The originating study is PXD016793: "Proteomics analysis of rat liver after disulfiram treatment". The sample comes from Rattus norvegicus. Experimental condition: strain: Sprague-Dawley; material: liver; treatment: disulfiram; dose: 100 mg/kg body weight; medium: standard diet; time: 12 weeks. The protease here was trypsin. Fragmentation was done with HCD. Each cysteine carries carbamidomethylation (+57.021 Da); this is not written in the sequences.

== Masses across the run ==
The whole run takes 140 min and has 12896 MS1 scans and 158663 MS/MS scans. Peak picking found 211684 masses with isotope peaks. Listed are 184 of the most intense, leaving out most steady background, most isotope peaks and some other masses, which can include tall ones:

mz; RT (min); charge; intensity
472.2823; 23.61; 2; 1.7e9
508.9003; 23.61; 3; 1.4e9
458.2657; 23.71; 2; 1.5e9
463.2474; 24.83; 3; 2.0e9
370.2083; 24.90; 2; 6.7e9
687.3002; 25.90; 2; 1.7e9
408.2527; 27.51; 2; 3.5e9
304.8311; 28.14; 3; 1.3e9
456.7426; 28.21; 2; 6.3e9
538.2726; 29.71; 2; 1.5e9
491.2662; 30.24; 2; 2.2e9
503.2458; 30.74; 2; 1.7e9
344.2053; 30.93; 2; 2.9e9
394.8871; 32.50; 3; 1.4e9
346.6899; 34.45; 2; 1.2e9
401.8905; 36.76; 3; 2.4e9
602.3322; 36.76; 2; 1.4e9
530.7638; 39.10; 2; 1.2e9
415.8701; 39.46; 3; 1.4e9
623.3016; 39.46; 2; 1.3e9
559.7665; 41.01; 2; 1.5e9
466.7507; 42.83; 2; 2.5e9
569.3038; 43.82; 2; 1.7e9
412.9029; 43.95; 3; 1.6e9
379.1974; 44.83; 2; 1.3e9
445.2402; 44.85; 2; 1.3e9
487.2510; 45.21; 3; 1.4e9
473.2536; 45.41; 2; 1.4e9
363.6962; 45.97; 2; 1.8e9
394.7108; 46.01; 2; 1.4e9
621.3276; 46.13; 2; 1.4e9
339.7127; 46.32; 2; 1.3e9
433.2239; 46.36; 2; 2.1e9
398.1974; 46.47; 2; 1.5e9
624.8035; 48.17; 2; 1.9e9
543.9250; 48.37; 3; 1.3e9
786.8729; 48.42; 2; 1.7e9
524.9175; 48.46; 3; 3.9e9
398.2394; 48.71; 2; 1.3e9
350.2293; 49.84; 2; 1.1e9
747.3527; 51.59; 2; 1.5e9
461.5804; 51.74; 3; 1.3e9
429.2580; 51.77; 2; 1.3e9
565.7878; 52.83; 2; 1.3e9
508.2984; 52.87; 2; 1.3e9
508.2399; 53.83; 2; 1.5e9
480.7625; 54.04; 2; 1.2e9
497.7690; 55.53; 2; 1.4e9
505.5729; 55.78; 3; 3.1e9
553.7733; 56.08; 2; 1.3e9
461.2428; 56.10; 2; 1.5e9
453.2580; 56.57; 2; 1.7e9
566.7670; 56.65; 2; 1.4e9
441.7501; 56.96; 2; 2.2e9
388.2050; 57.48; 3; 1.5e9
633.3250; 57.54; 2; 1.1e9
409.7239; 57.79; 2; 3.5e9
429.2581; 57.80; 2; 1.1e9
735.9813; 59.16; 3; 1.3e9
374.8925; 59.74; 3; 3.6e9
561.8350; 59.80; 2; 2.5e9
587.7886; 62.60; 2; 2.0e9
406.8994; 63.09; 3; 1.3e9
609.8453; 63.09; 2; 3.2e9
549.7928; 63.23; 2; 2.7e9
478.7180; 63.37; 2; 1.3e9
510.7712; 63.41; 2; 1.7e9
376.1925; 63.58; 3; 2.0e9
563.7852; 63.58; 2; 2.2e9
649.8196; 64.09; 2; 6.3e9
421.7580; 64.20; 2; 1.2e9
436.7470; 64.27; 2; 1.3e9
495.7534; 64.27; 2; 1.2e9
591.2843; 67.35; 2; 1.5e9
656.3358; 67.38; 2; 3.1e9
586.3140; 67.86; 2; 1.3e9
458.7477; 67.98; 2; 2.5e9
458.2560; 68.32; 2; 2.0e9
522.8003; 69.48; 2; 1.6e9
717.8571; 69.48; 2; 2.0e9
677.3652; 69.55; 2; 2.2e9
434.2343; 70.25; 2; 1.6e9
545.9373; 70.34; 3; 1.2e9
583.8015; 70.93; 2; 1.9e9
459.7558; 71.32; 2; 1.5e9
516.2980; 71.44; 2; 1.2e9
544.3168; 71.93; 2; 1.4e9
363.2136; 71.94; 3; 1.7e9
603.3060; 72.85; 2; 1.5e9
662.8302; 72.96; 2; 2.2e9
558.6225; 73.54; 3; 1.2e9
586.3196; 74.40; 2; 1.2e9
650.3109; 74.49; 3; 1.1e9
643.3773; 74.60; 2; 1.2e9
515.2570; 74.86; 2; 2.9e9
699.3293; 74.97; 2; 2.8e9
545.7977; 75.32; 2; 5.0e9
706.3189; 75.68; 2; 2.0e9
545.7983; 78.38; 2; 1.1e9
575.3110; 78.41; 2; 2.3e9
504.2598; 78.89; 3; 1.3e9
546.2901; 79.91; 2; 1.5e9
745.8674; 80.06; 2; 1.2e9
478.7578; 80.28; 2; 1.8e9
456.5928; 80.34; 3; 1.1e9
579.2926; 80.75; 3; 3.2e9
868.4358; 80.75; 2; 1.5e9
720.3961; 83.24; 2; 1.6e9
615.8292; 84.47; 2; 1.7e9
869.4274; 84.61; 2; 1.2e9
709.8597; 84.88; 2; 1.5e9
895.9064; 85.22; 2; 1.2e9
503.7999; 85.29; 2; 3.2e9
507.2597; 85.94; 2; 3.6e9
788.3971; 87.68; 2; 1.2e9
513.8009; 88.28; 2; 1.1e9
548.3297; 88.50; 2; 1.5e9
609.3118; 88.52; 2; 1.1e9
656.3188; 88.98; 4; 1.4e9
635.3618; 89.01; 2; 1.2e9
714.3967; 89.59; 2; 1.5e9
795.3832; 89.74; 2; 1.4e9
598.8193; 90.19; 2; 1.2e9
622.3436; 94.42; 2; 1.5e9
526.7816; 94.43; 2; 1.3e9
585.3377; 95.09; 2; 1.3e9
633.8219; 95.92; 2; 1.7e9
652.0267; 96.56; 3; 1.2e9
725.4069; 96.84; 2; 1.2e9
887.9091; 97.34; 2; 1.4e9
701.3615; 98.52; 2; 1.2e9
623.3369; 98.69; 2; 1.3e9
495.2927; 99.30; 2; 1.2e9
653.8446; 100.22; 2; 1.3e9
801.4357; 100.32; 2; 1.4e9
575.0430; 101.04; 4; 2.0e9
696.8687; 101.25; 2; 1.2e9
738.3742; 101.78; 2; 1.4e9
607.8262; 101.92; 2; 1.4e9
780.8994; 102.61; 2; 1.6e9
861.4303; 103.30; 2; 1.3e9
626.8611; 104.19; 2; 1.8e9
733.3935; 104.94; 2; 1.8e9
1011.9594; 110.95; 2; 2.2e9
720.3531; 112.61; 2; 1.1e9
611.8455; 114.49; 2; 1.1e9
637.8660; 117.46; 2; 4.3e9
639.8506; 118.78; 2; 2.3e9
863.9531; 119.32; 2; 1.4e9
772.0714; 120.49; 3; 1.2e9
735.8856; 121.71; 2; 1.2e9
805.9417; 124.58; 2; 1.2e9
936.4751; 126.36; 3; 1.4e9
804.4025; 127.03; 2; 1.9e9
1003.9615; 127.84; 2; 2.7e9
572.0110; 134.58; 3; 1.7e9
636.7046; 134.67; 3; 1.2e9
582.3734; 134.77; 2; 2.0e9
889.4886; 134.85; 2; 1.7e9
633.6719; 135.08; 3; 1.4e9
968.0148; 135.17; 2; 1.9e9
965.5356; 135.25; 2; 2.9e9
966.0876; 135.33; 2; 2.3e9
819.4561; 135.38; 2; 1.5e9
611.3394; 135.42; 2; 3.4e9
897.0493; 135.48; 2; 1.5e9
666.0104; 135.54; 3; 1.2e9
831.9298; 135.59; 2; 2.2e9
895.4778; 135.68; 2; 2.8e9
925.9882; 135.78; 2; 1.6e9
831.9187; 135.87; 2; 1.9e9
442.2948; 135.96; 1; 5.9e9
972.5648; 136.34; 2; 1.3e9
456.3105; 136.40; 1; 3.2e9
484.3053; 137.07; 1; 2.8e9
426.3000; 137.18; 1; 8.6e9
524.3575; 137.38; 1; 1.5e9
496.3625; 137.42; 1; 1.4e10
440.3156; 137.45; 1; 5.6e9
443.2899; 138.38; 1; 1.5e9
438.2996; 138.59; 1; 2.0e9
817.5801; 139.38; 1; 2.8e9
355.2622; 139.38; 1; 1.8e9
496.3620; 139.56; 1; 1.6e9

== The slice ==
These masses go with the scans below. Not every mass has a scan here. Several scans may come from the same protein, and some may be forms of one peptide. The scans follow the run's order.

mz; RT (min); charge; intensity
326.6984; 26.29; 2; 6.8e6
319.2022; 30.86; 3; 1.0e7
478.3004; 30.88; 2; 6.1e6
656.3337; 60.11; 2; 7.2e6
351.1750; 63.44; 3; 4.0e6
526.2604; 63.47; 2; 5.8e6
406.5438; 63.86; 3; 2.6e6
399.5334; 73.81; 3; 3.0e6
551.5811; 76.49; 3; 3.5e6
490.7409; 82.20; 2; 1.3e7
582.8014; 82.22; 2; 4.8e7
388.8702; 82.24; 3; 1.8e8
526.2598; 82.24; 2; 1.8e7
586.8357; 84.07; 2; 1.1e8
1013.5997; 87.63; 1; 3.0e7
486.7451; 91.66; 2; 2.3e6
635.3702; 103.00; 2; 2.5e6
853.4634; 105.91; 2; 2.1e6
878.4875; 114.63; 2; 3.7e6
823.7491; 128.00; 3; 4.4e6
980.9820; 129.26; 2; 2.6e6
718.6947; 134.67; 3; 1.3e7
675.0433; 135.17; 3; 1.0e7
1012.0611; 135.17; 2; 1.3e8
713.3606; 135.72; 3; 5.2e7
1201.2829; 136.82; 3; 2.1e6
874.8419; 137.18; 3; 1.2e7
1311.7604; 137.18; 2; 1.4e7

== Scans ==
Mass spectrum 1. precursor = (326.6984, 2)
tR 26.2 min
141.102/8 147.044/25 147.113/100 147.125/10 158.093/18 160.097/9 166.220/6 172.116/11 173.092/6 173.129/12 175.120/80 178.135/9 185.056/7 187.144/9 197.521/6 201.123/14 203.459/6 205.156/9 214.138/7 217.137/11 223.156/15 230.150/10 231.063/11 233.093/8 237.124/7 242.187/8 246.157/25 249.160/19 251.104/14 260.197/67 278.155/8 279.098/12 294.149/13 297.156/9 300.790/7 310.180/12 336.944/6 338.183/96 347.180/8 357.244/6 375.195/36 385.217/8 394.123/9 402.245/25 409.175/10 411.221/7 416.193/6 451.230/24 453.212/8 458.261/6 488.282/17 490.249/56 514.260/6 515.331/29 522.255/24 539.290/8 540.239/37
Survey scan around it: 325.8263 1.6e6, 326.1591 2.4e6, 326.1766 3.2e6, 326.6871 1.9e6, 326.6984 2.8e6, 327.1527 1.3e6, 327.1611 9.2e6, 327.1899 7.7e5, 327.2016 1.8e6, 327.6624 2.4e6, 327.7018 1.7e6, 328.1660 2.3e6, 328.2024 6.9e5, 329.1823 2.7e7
Peptide: unidentified

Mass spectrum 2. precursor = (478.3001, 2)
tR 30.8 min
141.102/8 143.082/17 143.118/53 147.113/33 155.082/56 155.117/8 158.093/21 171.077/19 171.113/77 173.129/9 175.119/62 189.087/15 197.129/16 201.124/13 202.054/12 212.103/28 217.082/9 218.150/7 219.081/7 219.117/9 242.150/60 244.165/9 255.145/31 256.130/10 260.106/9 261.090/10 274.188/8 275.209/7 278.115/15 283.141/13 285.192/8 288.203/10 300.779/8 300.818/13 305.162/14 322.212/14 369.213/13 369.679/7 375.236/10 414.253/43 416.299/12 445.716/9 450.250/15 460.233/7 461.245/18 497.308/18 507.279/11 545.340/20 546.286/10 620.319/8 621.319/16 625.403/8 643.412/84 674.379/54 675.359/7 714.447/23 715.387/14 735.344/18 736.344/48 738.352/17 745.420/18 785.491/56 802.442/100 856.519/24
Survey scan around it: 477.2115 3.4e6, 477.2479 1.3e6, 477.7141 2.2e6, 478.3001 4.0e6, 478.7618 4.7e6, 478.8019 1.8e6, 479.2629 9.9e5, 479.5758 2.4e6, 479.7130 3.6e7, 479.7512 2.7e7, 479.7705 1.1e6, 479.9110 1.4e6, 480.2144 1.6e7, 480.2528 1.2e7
Peptide: VAAAPGTLKK, 0.99
From: a variant or close relative of Large ribosomal subunit protein uL30 (Rpl7, P05426)
Marked peaks:
147.113: y1+
275.209: y2+
643.412: y6+
322.212: y6++
714.447: y7+
785.491: y8+
856.519: y9+
171.113: b2+
242.150: b3+
625.403: y6-H2O+
143.118: a2+
256.130: PGT internal
369.213: PGTL internal
497.308: PGTLK internal

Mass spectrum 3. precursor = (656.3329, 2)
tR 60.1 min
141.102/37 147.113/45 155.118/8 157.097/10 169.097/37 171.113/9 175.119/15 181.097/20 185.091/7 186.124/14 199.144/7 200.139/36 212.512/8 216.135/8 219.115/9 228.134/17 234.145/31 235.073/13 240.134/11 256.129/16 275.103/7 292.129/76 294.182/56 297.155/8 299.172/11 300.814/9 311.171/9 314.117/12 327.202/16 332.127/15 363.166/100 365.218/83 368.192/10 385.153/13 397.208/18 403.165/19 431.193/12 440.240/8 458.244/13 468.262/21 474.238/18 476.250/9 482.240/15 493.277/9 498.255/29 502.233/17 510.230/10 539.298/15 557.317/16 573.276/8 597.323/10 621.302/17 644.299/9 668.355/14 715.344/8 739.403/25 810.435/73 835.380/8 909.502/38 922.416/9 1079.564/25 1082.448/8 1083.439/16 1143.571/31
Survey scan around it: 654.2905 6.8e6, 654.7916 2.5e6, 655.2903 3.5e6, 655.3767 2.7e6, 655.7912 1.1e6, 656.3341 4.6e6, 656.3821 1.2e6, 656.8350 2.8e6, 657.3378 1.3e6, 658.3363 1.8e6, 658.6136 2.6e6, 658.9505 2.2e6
Peptide: APSM(+15.99)VAAAVTYSK, 0.99
From: ATP synthase F(0) complex subunit g, mitochondrial (Atp5mg, Q6PDU7)
Marked peaks:
147.113: y1+
234.145: y2+
397.208: y3+
498.255: y4+
597.323: y5+
668.355: y6+
739.403: y7+
810.435: y8+
909.502: y9+
1143.571: y11+
169.097: b2+
256.129: b3+
403.165: b4+
502.233: b5+
573.276: b6+
715.344: b8+
216.135: y2-H2O+
385.153: b4-H2O+
141.102: a2+
228.134: a3+
474.238: a5+
314.117: PSM(+15.99)-H2O internal
332.127: PSM(+15.99) internal
431.193: PSM(+15.99)V internal

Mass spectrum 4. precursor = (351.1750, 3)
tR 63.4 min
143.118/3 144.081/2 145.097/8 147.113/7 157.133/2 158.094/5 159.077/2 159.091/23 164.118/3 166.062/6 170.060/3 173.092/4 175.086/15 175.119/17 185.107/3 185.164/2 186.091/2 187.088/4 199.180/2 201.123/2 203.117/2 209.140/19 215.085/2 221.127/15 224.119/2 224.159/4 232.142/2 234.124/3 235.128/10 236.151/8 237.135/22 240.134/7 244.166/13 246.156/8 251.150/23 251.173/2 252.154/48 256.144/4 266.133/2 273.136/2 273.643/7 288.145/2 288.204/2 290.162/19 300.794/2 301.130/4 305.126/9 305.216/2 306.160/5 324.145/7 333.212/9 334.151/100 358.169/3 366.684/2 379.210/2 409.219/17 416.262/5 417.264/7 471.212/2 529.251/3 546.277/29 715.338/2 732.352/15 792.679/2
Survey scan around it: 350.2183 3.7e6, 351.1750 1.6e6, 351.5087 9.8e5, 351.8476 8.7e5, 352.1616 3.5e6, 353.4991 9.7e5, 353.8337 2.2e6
Peptide: ATFWHYAR, 0.99
From: ATP synthase F(0) complex subunit g, mitochondrial (Atp5mg, Q6PDU7)
Marked peaks:
175.119: y1+
246.156: y2+
409.219: y3+
546.277: y4+
273.643: y4++
732.352: y5+
366.684: y5++
173.092: b2+
158.094: y1-NH3+
529.251: y4-NH3+
358.169: y5-NH3++
145.097: a2+
471.212: FWH internal
159.091: immonium W

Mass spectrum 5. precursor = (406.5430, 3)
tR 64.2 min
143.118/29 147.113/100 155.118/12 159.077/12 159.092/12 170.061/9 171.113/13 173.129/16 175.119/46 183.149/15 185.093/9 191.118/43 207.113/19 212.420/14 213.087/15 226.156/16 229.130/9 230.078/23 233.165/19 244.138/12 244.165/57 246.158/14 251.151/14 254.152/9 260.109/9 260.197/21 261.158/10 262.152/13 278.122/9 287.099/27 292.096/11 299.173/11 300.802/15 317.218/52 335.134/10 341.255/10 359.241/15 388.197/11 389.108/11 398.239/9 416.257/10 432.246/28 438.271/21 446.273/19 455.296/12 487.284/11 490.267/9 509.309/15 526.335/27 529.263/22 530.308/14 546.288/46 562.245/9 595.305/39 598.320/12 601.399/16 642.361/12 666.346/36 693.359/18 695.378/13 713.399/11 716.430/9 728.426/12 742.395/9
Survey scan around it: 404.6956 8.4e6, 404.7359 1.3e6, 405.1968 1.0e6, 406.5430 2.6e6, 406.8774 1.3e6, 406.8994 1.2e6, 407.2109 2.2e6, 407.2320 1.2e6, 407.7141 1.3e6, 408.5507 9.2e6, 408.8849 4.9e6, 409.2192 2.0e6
Peptide: unknown
Part of the spectrum fits: KVINAFNDGLK (3+, m/z 406.90): y1+ 147.113, y2+ 260.197, y3+ 317.218, b3+ 341.255, y4+ 432.246, b4+ 455.296, b5+ 526.335, y5+ 546.288, y6+ 693.359

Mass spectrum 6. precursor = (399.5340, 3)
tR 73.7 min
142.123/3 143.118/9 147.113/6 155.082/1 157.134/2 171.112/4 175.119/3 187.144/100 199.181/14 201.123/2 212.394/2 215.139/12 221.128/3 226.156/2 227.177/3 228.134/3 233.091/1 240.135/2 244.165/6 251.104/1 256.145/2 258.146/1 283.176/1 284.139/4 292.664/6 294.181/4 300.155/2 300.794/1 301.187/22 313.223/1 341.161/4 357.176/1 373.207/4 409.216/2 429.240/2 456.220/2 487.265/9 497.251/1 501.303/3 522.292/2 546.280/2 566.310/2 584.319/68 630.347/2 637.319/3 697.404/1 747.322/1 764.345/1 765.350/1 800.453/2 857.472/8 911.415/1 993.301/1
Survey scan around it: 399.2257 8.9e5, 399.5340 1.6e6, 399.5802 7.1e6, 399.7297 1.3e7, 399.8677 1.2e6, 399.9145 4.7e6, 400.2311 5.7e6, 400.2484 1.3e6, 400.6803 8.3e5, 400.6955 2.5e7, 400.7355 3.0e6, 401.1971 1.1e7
Peptide: LATFW(+31.99)HYAR, 0.40
From: ATP synthase F(0) complex subunit g, mitochondrial (Atp5mg, Q6PDU7), if the peptide is right
Marked peaks:
175.119: y1+
409.216: y3+
546.280: y4+
764.345: y5+
911.415: y6+
456.220: y6++
747.322: y5-NH3+
157.134: a2+

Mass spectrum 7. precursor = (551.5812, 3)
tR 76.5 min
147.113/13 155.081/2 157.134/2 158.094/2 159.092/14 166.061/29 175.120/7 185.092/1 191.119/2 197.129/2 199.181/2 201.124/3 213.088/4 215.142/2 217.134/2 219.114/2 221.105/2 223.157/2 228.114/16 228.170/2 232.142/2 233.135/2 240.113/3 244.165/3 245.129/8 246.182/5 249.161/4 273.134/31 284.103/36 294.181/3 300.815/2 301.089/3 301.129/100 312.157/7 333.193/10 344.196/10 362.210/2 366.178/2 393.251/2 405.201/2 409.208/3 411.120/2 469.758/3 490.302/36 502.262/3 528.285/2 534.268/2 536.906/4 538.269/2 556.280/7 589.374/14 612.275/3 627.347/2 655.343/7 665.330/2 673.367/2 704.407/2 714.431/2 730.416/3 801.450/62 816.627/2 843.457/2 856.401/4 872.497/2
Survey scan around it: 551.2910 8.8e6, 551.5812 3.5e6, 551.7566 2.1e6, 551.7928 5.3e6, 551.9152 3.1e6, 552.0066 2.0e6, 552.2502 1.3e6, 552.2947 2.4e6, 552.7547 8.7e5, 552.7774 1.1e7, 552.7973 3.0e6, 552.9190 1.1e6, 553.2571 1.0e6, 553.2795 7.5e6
Peptide: no peptide assigned

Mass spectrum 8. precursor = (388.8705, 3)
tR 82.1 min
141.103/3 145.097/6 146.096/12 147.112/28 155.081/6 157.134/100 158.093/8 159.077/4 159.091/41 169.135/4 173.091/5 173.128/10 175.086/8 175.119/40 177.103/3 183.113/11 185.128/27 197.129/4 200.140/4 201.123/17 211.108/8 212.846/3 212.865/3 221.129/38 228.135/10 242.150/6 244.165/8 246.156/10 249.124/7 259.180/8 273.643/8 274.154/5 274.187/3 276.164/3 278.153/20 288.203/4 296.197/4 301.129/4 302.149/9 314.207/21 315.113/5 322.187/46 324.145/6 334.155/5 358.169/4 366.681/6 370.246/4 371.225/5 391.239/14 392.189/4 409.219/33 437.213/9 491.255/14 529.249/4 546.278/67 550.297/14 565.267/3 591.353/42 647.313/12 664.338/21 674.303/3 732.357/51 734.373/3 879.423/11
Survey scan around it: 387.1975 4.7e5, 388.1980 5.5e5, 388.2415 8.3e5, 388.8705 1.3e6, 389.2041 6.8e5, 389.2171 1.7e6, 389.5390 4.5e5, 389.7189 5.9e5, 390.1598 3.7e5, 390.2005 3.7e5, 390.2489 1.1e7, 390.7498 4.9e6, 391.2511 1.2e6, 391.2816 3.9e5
Compared with scan 4, this peptide measures about 113.09 Da heavier. Shared peaks include that scan's y1+, y2+, y3+, y4+, y4++, y5+ and y5++.
Peptide: LATFWHYAR, 0.99
From: ATP synthase F(0) complex subunit g, mitochondrial (Atp5mg, Q6PDU7)
Marked peaks:
175.119: y1+
246.156: y2+
409.219: y3+
546.278: y4+
273.643: y4++
732.357: y5+
366.681: y5++
879.423: y6+
185.128: b2+
158.093: y1-NH3+
392.189: y3-NH3+
529.249: y4-NH3+
358.169: y5-NH3++
157.134: a2+
145.097: AT-CO internal
155.081: AT-H2O internal
173.091: AT internal
221.129: TF-CO internal
249.124: TF internal
301.129: HY internal
324.145: WH internal
334.155: FW internal
159.091: immonium W

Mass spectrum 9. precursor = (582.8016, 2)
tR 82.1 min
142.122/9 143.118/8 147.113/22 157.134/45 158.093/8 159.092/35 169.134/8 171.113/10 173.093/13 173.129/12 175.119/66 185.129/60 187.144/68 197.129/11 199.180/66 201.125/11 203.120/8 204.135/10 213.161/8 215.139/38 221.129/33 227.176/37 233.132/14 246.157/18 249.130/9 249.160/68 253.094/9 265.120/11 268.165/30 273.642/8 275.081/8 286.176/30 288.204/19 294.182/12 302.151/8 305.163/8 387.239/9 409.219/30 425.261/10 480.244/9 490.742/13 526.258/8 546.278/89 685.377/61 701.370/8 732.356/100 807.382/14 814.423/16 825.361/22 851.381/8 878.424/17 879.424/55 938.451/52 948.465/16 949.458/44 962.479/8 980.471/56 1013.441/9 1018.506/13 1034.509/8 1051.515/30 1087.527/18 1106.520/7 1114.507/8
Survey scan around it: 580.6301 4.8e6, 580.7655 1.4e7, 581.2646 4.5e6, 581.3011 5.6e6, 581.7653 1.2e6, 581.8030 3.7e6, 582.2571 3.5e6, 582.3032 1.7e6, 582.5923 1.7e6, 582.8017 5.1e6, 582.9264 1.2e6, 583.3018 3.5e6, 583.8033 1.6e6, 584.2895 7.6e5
Same neutral mass as scan 8, in a different charge state and at about the same time. Shared peaks include that scan's b2+, y1+, y2+, y3+, y4+, y4++, y5+ and y6+.
Peptide: LATFWHYAR, 0.99
From: ATP synthase F(0) complex subunit g, mitochondrial (Atp5mg, Q6PDU7)
Marked peaks:
175.119: y1+
246.157: y2+
409.219: y3+
546.278: y4+
273.642: y4++
732.356: y5+
879.424: y6+
980.471: y7+
490.742: y7++
1051.515: y8+
526.258: y8++
185.129: b2+
286.176: b3+
158.093: y1-NH3+
268.165: b3-H2O+
157.134: a2+
173.093: AT internal
159.092: immonium W

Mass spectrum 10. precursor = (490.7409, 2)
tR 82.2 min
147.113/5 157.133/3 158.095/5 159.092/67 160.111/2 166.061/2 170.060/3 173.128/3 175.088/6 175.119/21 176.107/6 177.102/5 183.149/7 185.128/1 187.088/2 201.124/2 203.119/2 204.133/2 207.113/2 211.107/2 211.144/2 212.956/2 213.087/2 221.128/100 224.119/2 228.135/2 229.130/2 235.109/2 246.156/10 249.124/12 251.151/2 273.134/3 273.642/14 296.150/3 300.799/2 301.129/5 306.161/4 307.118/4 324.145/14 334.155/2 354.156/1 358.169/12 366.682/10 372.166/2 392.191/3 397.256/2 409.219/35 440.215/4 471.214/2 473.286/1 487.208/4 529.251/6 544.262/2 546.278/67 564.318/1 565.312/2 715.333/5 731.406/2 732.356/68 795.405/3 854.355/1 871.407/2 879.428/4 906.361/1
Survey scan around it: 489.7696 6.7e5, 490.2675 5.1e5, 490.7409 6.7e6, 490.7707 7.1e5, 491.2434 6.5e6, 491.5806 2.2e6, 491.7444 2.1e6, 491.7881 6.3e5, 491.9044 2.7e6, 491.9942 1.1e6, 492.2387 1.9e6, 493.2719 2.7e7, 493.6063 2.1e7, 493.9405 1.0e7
Against scan 4, this peptide measures about 71.04 Da lighter. The peaks in common include that scan's y1+, y2+, y3+, y4+, y4++, y5+ and y5++.
Peptide: TFWHYAR, 0.99
From: ATP synthase F(0) complex subunit g, mitochondrial (Atp5mg, Q6PDU7)
Marked peaks:
175.119: y1+
246.156: y2+
409.219: y3+
546.278: y4+
273.642: y4++
732.356: y5+
366.682: y5++
879.428: y6+
440.215: y6++
249.124: b2+
158.095: y1-NH3+
229.130: y2-NH3+
392.191: y3-NH3+
529.251: y4-NH3+
715.333: y5-NH3+
358.169: y5-NH3++
221.128: a2+
207.113: YA-CO internal
235.109: YA internal
273.134: HY-CO internal
296.150: WH-CO internal
301.129: HY internal
306.161: FW-CO internal
324.145: WH internal
334.155: FW internal
372.166: HYA internal
471.214: FWH internal
487.208: WHY internal
159.092: immonium W

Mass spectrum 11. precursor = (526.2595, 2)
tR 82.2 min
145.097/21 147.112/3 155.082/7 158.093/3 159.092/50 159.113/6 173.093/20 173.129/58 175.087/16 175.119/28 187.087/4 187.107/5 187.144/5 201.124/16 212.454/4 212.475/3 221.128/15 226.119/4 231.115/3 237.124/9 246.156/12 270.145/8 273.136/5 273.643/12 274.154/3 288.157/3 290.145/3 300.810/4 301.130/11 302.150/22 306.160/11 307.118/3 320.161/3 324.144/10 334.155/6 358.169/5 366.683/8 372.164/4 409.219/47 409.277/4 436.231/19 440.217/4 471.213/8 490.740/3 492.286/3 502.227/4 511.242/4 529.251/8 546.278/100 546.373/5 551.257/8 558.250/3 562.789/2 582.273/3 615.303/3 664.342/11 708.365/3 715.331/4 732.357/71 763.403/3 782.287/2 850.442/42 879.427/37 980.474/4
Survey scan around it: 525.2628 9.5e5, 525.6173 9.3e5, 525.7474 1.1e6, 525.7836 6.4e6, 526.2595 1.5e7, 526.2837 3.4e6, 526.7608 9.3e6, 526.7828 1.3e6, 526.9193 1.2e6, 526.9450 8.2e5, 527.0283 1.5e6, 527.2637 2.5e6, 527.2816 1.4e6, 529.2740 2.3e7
The same neutral mass as scan 4, in a different charge state, but 19 min later. The peaks in common include scan 4's b2+, y1+, y2+, y3+, y4+, y4++, y5+ and y5++.
Peptide: ATFWHYAR, 0.99
From: ATP synthase F(0) complex subunit g, mitochondrial (Atp5mg, Q6PDU7)
Marked peaks:
175.119: y1+
246.156: y2+
409.219: y3+
546.278: y4+
273.643: y4++
732.357: y5+
366.683: y5++
879.427: y6+
440.217: y6++
980.474: y7+
490.740: y7++
173.093: b2+
320.161: b3+
158.093: y1-NH3+
529.251: y4-NH3+
715.331: y5-NH3+
358.169: y5-NH3++
155.082: b2-H2O+
302.150: b3-H2O+
145.097: a2+
273.136: HY-CO internal
301.130: HY internal
306.160: FW-CO internal
324.144: WH internal
334.155: FW internal
372.164: HYA internal
471.213: FWH internal
558.250: WHYA internal
159.092: immonium W

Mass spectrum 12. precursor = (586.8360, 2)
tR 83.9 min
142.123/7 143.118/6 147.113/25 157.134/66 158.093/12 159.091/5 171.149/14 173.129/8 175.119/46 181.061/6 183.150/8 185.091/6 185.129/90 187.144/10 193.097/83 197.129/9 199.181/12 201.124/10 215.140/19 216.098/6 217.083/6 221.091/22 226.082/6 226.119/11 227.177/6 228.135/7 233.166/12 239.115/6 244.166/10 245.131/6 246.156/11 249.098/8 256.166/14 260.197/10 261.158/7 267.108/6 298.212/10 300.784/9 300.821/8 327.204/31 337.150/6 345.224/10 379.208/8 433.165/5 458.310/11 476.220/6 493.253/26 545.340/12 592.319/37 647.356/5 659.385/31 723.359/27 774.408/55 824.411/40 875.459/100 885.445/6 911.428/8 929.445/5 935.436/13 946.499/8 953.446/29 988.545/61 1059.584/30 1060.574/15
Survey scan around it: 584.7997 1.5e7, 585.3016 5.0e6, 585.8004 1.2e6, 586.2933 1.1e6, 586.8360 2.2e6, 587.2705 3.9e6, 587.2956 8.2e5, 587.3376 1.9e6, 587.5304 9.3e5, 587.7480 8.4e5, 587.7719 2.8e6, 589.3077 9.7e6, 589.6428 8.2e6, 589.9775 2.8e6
Peptide: IALTDNSLVAR, 0.99
From: Large ribosomal subunit protein uL30 (Rpl7, P05426)
Marked peaks:
175.119: y1+
246.156: y2+
345.224: y3+
458.310: y4+
545.340: y5+
659.385: y6+
774.408: y7+
875.459: y8+
988.545: y9+
1059.584: y10+
185.129: b2+
298.212: b3+
158.093: y1-NH3+
157.134: a2+
173.129: SL-CO internal
187.144: LT-CO internal
197.129: LT-H2O internal
201.124: SL internal
215.140: LT internal
217.083: TD internal
Probable second peptide in the scan: GYETMVNFGR (2+, m/z 587.27): b2+ 221.091, y3+ 379.208, y4+ 493.253, y5+ 592.319, y6+ 723.359, y7+ 824.411, y8+ 953.446

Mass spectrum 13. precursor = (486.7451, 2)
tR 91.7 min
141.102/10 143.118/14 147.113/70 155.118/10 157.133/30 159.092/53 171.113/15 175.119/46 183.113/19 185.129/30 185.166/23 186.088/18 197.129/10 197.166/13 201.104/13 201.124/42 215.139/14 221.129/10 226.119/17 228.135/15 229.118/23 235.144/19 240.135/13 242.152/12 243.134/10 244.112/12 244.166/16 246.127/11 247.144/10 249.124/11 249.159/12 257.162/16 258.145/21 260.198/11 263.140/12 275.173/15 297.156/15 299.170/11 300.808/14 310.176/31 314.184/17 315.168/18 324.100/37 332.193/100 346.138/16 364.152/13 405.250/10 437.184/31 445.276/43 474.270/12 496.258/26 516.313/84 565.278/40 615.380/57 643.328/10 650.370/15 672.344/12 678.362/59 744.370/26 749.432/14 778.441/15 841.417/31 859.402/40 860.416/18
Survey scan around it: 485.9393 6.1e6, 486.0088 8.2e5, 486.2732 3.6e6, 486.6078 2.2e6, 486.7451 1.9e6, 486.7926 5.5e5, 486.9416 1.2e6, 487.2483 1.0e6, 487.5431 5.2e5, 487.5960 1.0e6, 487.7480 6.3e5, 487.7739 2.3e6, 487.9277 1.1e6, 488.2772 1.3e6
Peptide: IDTFWYK, 0.99
From: Laforin (Epm2a, Q91XQ2)
Marked peaks:
147.113: y1+
310.176: y2+
496.258: y3+
643.328: y4+
744.370: y5+
859.402: y6+
229.118: b2+
201.124: a2+
346.138: DTF-H2O internal
364.152: DTF internal
159.092: immonium W
Probable second peptide in the scan: KLYCIYVAIGQK (3+, m/z 485.94): y2+ 275.173, y3+ 332.193, b3+ 405.250, y4+ 445.276, y5+ 516.313, b4+ 565.278, y6+ 615.380, b5+ 678.362

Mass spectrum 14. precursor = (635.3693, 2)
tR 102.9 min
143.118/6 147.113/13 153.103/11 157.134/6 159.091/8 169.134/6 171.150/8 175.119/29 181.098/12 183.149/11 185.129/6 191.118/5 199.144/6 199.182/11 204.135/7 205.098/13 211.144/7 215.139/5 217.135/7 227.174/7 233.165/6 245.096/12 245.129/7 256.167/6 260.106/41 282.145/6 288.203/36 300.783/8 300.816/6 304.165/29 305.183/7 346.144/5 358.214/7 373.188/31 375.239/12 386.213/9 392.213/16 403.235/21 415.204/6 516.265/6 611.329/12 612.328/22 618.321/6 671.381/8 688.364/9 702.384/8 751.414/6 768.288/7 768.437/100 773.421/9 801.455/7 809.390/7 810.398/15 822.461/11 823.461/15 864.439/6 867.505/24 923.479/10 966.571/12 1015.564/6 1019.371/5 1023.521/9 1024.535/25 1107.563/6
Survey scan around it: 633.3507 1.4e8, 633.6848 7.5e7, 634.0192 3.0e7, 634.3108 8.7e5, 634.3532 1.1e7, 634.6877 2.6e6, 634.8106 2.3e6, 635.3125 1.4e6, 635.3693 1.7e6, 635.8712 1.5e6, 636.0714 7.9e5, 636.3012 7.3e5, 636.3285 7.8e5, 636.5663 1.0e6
Peptide: FGVVVPPAVAGTR, 0.95
From: Laforin (Epm2a, Q91XQ2)
Marked peaks:
175.119: y1+
671.381: y7+
768.437: y8+
867.505: y9+
966.571: y10+
205.098: b2+
304.165: b3+
403.235: b4+
386.213: y4-H2O+
751.414: y8-NH3+
375.239: a4+
256.167: GVV internal

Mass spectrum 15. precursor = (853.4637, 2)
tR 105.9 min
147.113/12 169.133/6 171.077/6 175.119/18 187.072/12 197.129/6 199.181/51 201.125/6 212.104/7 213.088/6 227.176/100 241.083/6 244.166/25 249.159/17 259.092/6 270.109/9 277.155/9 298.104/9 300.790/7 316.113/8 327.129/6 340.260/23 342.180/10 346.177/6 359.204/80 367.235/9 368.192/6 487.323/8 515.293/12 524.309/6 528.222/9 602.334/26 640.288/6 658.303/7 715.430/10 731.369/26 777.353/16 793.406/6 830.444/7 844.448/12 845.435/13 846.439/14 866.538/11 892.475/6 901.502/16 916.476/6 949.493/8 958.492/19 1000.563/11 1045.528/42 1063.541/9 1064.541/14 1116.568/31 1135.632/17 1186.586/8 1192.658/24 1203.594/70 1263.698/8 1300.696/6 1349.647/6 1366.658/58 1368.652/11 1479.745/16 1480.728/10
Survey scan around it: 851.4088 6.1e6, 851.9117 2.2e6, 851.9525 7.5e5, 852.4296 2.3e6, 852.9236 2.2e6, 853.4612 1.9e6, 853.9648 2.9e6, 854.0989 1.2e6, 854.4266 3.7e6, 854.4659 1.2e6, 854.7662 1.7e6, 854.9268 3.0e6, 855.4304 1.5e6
Peptide: LLIYSASNLESGVPSR, 0.99
From: Ig-like domain-containing protein (A0ABK0M2P2)
Marked peaks:
175.119: y1+
359.204: y3+
515.293: y5+
602.334: y6+
731.369: y7+
844.448: y8+
958.492: y9+
1045.528: y10+
1116.568: y11+
1203.594: y12+
1366.658: y13+
1479.745: y14+
227.176: b2+
340.260: b3+
342.180: y3-NH3+
1186.586: y12-NH3+
1349.647: y13-NH3+
845.435: b8-NH3+
199.181: a2+
169.133: VP-CO internal
197.129: VP internal
249.159: IY-CO internal
277.155: IY internal
846.439: b8-NH3+ isotope
Probable second peptide in the scan: EGEEAGPGDPLLEAVPK (2+, m/z 854.43): y1+ 147.113, b2+ 187.072, y2+ 244.166, b3+ 316.113, y8+ 866.538, y11+ 1135.632, y12+ 1192.658, y13+ 1263.698

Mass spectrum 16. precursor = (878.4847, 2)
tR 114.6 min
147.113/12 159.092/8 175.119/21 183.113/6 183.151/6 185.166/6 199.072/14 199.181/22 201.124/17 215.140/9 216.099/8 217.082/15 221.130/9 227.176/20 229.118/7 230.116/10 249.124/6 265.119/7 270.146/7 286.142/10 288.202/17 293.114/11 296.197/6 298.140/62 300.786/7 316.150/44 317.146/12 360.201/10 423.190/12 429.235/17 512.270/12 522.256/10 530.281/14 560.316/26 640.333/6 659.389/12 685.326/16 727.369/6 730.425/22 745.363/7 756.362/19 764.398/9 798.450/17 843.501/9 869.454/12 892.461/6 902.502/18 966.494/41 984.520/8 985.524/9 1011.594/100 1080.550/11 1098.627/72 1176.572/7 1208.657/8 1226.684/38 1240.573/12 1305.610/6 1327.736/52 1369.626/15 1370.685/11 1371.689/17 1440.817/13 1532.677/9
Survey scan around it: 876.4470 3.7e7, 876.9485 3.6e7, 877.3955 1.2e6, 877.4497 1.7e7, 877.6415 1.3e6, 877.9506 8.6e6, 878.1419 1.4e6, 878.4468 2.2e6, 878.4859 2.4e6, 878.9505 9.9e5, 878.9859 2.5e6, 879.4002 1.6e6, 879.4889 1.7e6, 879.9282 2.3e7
Peptide: DTVLTQSPALAVSLGQR, 0.99
From: Ig-like domain-containing protein (A0ABK0M2P2)
Marked peaks:
175.119: y1+
360.201: y3+
560.316: y5+
659.389: y6+
730.425: y7+
843.501: y8+
1011.594: y10+
1098.627: y11+
1226.684: y12+
1327.736: y13+
1440.817: y14+
217.082: b2+
316.150: b3+
429.235: b4+
530.281: b5+
745.363: b7+
199.072: b2-H2O+
298.140: b3-H2O+
512.270: b5-H2O+
640.333: b6-H2O+
727.369: b7-H2O+
1080.550: b11-NH3+
183.113: TV-H2O internal
201.124: TV internal
215.140: LT internal
216.099: QS internal
230.116: TQ internal
317.146: TQS internal

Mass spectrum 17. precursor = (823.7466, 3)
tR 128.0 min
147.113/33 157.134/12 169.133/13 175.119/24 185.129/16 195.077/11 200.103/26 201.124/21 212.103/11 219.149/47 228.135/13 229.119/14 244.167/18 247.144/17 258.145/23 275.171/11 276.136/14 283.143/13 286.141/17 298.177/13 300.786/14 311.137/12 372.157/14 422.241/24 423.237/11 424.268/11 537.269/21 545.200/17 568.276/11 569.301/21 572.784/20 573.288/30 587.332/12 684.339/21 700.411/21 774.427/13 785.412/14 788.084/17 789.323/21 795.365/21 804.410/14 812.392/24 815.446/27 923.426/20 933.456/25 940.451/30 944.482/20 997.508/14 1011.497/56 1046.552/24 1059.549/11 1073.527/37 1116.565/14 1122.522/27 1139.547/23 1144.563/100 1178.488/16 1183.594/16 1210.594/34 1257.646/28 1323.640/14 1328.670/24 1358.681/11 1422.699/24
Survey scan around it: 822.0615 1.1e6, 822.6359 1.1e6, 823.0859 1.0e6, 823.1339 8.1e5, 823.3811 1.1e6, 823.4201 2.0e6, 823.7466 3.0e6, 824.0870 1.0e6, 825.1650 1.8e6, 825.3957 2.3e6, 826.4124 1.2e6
Peptide: RPAVYIDEEALAQAQQDFFQK isolated at M+2, 0.99
From: Laforin (Epm2a, Q91XQ2)
Marked peaks:
147.113: y1+
275.171: y2+
422.241: y3+
569.301: y4+
684.339: y5+
812.392: y6+
940.451: y7+
1011.497: y8+
1139.547: y9+
1210.594: y10+
424.268: b4+
587.332: b5+
700.411: b6+
815.446: b7+
944.482: b8+
1073.527: b9+
537.269: b9++
1144.563: b10+
572.784: b10++
1257.646: b11+
1328.670: b12+
258.145: y2-NH3+
795.365: y6-NH3+
923.426: y7-NH3+
1122.522: y9-NH3+
1116.565: a10+
157.134: AL-CO internal
185.129: AL internal
200.103: AQ internal
201.124: ID-CO internal
229.119: ID internal
276.136: FQ internal
573.288: b10++ isotope

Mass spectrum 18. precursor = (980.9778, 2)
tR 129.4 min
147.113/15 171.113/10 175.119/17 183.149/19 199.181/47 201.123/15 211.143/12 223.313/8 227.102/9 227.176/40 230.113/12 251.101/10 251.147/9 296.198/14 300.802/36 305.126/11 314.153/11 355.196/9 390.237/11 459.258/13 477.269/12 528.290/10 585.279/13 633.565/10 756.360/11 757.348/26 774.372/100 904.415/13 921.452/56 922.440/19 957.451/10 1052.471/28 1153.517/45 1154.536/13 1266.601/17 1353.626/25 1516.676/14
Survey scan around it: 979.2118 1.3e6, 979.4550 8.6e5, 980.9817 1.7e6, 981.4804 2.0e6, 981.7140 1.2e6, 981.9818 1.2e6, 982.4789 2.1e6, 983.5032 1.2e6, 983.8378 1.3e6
Peptide: LIYSMSLTMFPTNNNSK, 0.99
From: NADH-ubiquinone oxidoreductase chain 2 (Mt-nd2, P11662)
Marked peaks:
147.113: y1+
774.372: y7+
921.452: y8+
1052.471: y9+
1153.517: y10+
1266.601: y11+
1353.626: y12+
227.176: b2+
390.237: b3+
477.269: b4+
756.360: y7-H2O+
757.348: y7-NH3+
904.415: y8-NH3+
459.258: b4-H2O+
199.181: a2+
201.123: SL internal
251.101: YS internal

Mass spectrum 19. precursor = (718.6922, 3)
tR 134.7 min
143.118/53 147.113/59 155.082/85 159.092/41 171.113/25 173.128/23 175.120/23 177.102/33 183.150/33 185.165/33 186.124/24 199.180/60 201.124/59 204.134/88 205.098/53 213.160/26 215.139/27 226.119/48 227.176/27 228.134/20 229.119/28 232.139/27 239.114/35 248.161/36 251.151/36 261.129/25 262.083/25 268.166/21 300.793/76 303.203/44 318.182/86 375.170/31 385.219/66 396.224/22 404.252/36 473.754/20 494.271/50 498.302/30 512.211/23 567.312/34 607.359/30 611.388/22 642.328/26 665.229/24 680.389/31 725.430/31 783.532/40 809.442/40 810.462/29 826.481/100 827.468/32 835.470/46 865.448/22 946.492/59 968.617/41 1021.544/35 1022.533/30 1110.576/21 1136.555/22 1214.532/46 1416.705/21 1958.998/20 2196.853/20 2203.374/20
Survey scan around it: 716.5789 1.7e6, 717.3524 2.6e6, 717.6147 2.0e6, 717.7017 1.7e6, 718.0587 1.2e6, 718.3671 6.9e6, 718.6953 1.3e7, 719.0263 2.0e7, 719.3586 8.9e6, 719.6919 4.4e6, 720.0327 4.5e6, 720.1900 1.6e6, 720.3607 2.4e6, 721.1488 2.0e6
Peptide: FGIICM(+15.99)EDLIHEIYTVGK, 0.99
From: Large ribosomal subunit protein uL30 (Rpl7, P05426)
Marked peaks:
147.113: y1+
204.134: y2+
303.203: y3+
404.252: y4+
567.312: y5+
680.389: y6+
809.442: y7+
946.492: y8+
473.754: y8++
205.098: b2+
318.182: b3+
186.124: y2-H2O+
396.224: y7-H2O++
177.102: a2+

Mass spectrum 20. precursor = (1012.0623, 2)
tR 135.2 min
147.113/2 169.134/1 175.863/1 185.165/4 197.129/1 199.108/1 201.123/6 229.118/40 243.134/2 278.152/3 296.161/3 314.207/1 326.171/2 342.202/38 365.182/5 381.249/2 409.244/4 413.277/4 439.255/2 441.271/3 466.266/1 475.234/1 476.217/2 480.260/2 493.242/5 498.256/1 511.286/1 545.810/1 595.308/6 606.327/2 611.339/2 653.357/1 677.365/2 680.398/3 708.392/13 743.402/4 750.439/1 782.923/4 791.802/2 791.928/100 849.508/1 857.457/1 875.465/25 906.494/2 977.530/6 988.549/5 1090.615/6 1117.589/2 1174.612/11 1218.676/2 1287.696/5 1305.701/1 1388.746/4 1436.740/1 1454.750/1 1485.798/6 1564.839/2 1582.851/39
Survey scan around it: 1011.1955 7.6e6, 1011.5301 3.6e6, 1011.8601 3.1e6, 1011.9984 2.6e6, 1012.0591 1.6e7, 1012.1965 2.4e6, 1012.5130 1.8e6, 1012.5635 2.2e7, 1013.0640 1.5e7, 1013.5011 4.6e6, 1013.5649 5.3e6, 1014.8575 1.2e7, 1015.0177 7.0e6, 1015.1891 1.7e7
Peptide: VELVPPTLGEIPTAIQSMK, 0.99
From: ATP synthase F(0) complex subunit g, mitochondrial (Atp5mg, Q6PDU7)
Marked peaks:
147.113: y1+
278.152: y2+
365.182: y3+
493.242: y4+
606.327: y5+
677.365: y6+
875.465: y8+
988.549: y9+
1117.589: y10+
1174.612: y11+
1287.696: y12+
1388.746: y13+
1485.798: y14+
743.402: y14++
1582.851: y15+
791.928: y15++
229.118: b2+
342.202: b3+
441.271: b4+
849.508: b8+
475.234: y4-H2O+
476.217: y4-NH3+
857.457: y8-H2O+
1564.839: y15-H2O+
782.923: y15-H2O++
201.123: a2+
314.207: a3+
413.277: a4+
169.134: VP-CO internal
197.129: VP internal
199.108: PT internal
243.134: EL internal
296.161: PPT internal
409.244: PPTL internal
439.255: ELVP internal
466.266: PPTLG internal
498.256: PTLGE internal
511.286: PTAIQ internal
595.308: PPTLGE internal
611.339: PTLGEI internal

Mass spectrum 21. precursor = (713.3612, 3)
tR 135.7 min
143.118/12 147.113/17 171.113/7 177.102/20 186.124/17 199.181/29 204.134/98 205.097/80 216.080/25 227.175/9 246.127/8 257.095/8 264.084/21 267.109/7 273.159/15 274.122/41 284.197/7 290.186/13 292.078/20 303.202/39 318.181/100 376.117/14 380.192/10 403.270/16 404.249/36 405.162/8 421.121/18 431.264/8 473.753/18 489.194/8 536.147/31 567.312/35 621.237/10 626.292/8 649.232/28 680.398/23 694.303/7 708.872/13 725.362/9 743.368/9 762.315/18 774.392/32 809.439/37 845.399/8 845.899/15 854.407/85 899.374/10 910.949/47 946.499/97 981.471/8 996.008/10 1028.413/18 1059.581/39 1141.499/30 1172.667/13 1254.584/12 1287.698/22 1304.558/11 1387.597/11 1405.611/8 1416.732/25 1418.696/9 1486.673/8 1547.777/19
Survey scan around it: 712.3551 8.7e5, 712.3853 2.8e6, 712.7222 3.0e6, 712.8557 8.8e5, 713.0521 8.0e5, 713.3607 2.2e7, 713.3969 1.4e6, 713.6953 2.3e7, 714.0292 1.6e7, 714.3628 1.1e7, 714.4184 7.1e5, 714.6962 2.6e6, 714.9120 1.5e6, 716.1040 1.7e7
Against scan 19, this peptide measures about 15.99 Da lighter. Shared peaks include that scan's y2+, y3+, y4+, y5+, y6+, y7+, y8+ and y8++.
Peptide: FGIICMEDLIHEIYTVGK, 0.99
From: Large ribosomal subunit protein uL30 (Rpl7, P05426)
Marked peaks:
147.113: y1+
204.134: y2+
303.202: y3+
404.249: y4+
567.312: y5+
680.398: y6+
809.439: y7+
946.499: y8+
473.753: y8++
1059.581: y9+
1172.667: y10+
1287.698: y11+
1416.732: y12+
708.872: y12++
1547.777: y13+
774.392: y13++
854.407: y14++
910.949: y15++
996.008: y17++
205.097: b2+
318.181: b3+
431.264: b4+
186.124: y2-H2O+
845.399: y14-H2O++
845.899: y14-NH3++
177.102: a2+
290.186: a3+
403.270: a4+
143.118: GI-CO internal
171.113: GI internal
199.181: II-CO internal
227.175: II internal
246.127: IC-CO internal
264.084: CM-CO internal
267.109: HE internal
274.122: IC internal
284.197: GII internal
292.078: CM internal
376.117: MED internal
380.192: IHE internal
405.162: ICM internal
421.121: CME internal
536.147: CMED internal

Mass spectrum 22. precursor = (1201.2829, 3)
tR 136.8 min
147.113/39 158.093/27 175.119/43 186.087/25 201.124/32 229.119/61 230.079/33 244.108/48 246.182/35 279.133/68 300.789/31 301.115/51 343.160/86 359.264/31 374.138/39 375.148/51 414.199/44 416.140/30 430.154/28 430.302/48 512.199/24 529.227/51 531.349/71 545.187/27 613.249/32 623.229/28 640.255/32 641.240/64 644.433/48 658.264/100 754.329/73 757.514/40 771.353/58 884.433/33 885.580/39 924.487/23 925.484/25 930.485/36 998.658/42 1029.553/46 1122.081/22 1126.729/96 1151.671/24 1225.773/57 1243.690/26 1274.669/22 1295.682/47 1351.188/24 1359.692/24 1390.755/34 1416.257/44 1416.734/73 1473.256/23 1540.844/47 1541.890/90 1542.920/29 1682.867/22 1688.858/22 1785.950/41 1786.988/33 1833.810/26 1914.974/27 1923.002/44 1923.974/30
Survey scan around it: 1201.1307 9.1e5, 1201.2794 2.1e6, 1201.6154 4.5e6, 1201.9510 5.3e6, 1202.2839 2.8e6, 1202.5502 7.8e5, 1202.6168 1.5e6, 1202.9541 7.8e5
Peptide: IDNADELLESFLDGFHDESTQVQLQLLTAIVK, 0.99
From: AP-1 complex subunit beta-1 (Ap1b1, P52303)
Marked peaks:
147.113: y1+
246.182: y2+
359.264: y3+
430.302: y4+
531.349: y5+
644.433: y6+
757.514: y7+
885.580: y8+
998.658: y9+
1126.729: y10+
1225.773: y11+
1359.692: y24++
1416.257: y25++
229.119: b2+
343.160: b3+
414.199: b4+
529.227: b5+
658.264: b6+
771.353: b7+
884.433: b8+
1351.188: y24-NH3++
512.199: b5-NH3+
640.255: b6-H2O+
641.240: b6-NH3+
754.329: b7-NH3+
201.124: a2+
158.093: NA-CO internal
186.087: NA internal
230.079: DN internal
301.115: DNA internal
416.140: DNAD internal
430.154: NADE internal

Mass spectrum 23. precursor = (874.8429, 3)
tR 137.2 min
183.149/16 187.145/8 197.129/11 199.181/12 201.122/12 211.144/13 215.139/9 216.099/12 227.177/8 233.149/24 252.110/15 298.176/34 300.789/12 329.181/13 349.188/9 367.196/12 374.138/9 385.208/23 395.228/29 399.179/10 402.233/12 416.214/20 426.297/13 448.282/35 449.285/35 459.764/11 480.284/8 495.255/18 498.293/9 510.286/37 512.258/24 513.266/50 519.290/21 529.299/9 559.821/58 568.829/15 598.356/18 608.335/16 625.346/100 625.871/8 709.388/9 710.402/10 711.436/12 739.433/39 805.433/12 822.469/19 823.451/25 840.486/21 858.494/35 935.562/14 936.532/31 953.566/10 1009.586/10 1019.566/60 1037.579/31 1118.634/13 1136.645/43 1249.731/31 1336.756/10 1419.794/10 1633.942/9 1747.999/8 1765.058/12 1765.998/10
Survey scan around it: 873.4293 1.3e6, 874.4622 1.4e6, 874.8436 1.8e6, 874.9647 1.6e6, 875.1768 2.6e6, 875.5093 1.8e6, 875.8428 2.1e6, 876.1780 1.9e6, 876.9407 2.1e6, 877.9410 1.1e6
Peptide: HNFILPTLTVLSTLTLPLSSQLIT, 0.99
From: NADH-ubiquinone oxidoreductase chain 2 (Mt-nd2, P11662)
Marked peaks:
233.149: y2+
858.494: y8+
252.110: b2+
399.179: b3+
512.258: b4+
625.346: b5+
823.451: b7+
936.532: b8+
1037.579: b9+
519.290: b9++
1136.645: b10+
568.829: b10++
1249.731: b11+
1336.756: b12+
215.139: y2-H2O+
840.486: y8-H2O+
953.566: y9-H2O+
805.433: b7-H2O+
459.764: b8-H2O++
1019.566: b9-H2O+
510.286: b9-H2O++
1118.634: b10-H2O+
559.821: b10-H2O++
1419.794: b13-H2O+
710.402: b13-H2O++
1633.942: b15-H2O+
1747.999: b16-NH3+
1009.586: a9+
183.149: LP-CO internal
199.181: IL-CO internal
201.122: TV internal
211.144: LP internal
216.099: SQ internal
227.177: IL internal
298.176: PLS internal
329.181: SQL internal
385.208: PLSS internal
416.214: LSSQ internal
513.266: PLSSQ internal

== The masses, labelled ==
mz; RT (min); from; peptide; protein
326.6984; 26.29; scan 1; no label; -
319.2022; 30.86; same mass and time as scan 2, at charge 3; VAAAPGTLKK; a variant or close relative of Rpl7
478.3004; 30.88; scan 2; VAAAPGTLKK; a variant or close relative of Rpl7
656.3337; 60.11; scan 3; APSM(+15.99)VAAAVTYSK; Atp5mg
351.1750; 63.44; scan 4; ATFWHYAR; Atp5mg
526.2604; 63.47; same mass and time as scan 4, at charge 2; ATFWHYAR; Atp5mg
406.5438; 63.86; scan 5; no label; -
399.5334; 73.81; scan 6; LATFW(+31.99)HYAR (only a guess); Atp5mg, if the peptide is right
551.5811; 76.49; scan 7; no label; -
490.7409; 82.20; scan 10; TFWHYAR; Atp5mg
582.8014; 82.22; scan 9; LATFWHYAR; Atp5mg
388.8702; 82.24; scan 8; LATFWHYAR; Atp5mg
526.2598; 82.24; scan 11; ATFWHYAR; Atp5mg
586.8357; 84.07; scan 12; IALTDNSLVAR; Rpl7
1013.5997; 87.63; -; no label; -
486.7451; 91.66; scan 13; IDTFWYK; Epm2a
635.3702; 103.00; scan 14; FGVVVPPAVAGTR; Epm2a
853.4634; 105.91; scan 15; LLIYSASNLESGVPSR; Ig-like domain-containing protein (A0ABK0M2P2)
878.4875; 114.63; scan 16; DTVLTQSPALAVSLGQR; Ig-like domain-containing protein (A0ABK0M2P2)
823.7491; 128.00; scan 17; RPAVYIDEEALAQAQQDFFQK isolated at M+2; Epm2a
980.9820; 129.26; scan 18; LIYSMSLTMFPTNNNSK; Mt-nd2
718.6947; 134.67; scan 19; FGIICM(+15.99)EDLIHEIYTVGK; Rpl7
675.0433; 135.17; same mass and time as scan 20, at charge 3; VELVPPTLGEIPTAIQSMK; Atp5mg
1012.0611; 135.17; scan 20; VELVPPTLGEIPTAIQSMK; Atp5mg
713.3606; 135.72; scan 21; FGIICMEDLIHEIYTVGK; Rpl7
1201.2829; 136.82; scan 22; IDNADELLESFLDGFHDESTQVQLQLLTAIVK; Ap1b1
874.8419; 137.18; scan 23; HNFILPTLTVLSTLTLPLSSQLIT; Mt-nd2
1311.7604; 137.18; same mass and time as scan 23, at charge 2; HNFILPTLTVLSTLTLPLSSQLIT; Mt-nd2

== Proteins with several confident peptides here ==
- Scans 2, 12, 19 and 21: 3 peptides of Large ribosomal subunit protein uL30 (Rpl7, P05426) or of its close relatives.
- Scans 3, 4, 8, 9, 10, 11 and 20: 5 peptides of ATP synthase F(0) complex subunit g, mitochondrial (Atp5mg, Q6PDU7). These scans cover residues 12-24 and 27-54 of its 103 residues. Scan 6 may belong here too.
- Scans 13, 14 and 17: 3 peptides of Laforin (Epm2a, Q91XQ2). These scans cover residues 5-17, 81-87 and 300-320 of its 331 residues.
- Scans 15 and 16: 2 peptides of Ig-like domain-containing protein (A0ABK0M2P2). These scans cover residues 1-17 and 45-60 of its 128 residues.
- Scans 18 and 23: 2 peptides of NADH-ubiquinone oxidoreductase chain 2 (Mt-nd2, P11662). These scans cover residues 296-312 and 323-346 of its 346 residues.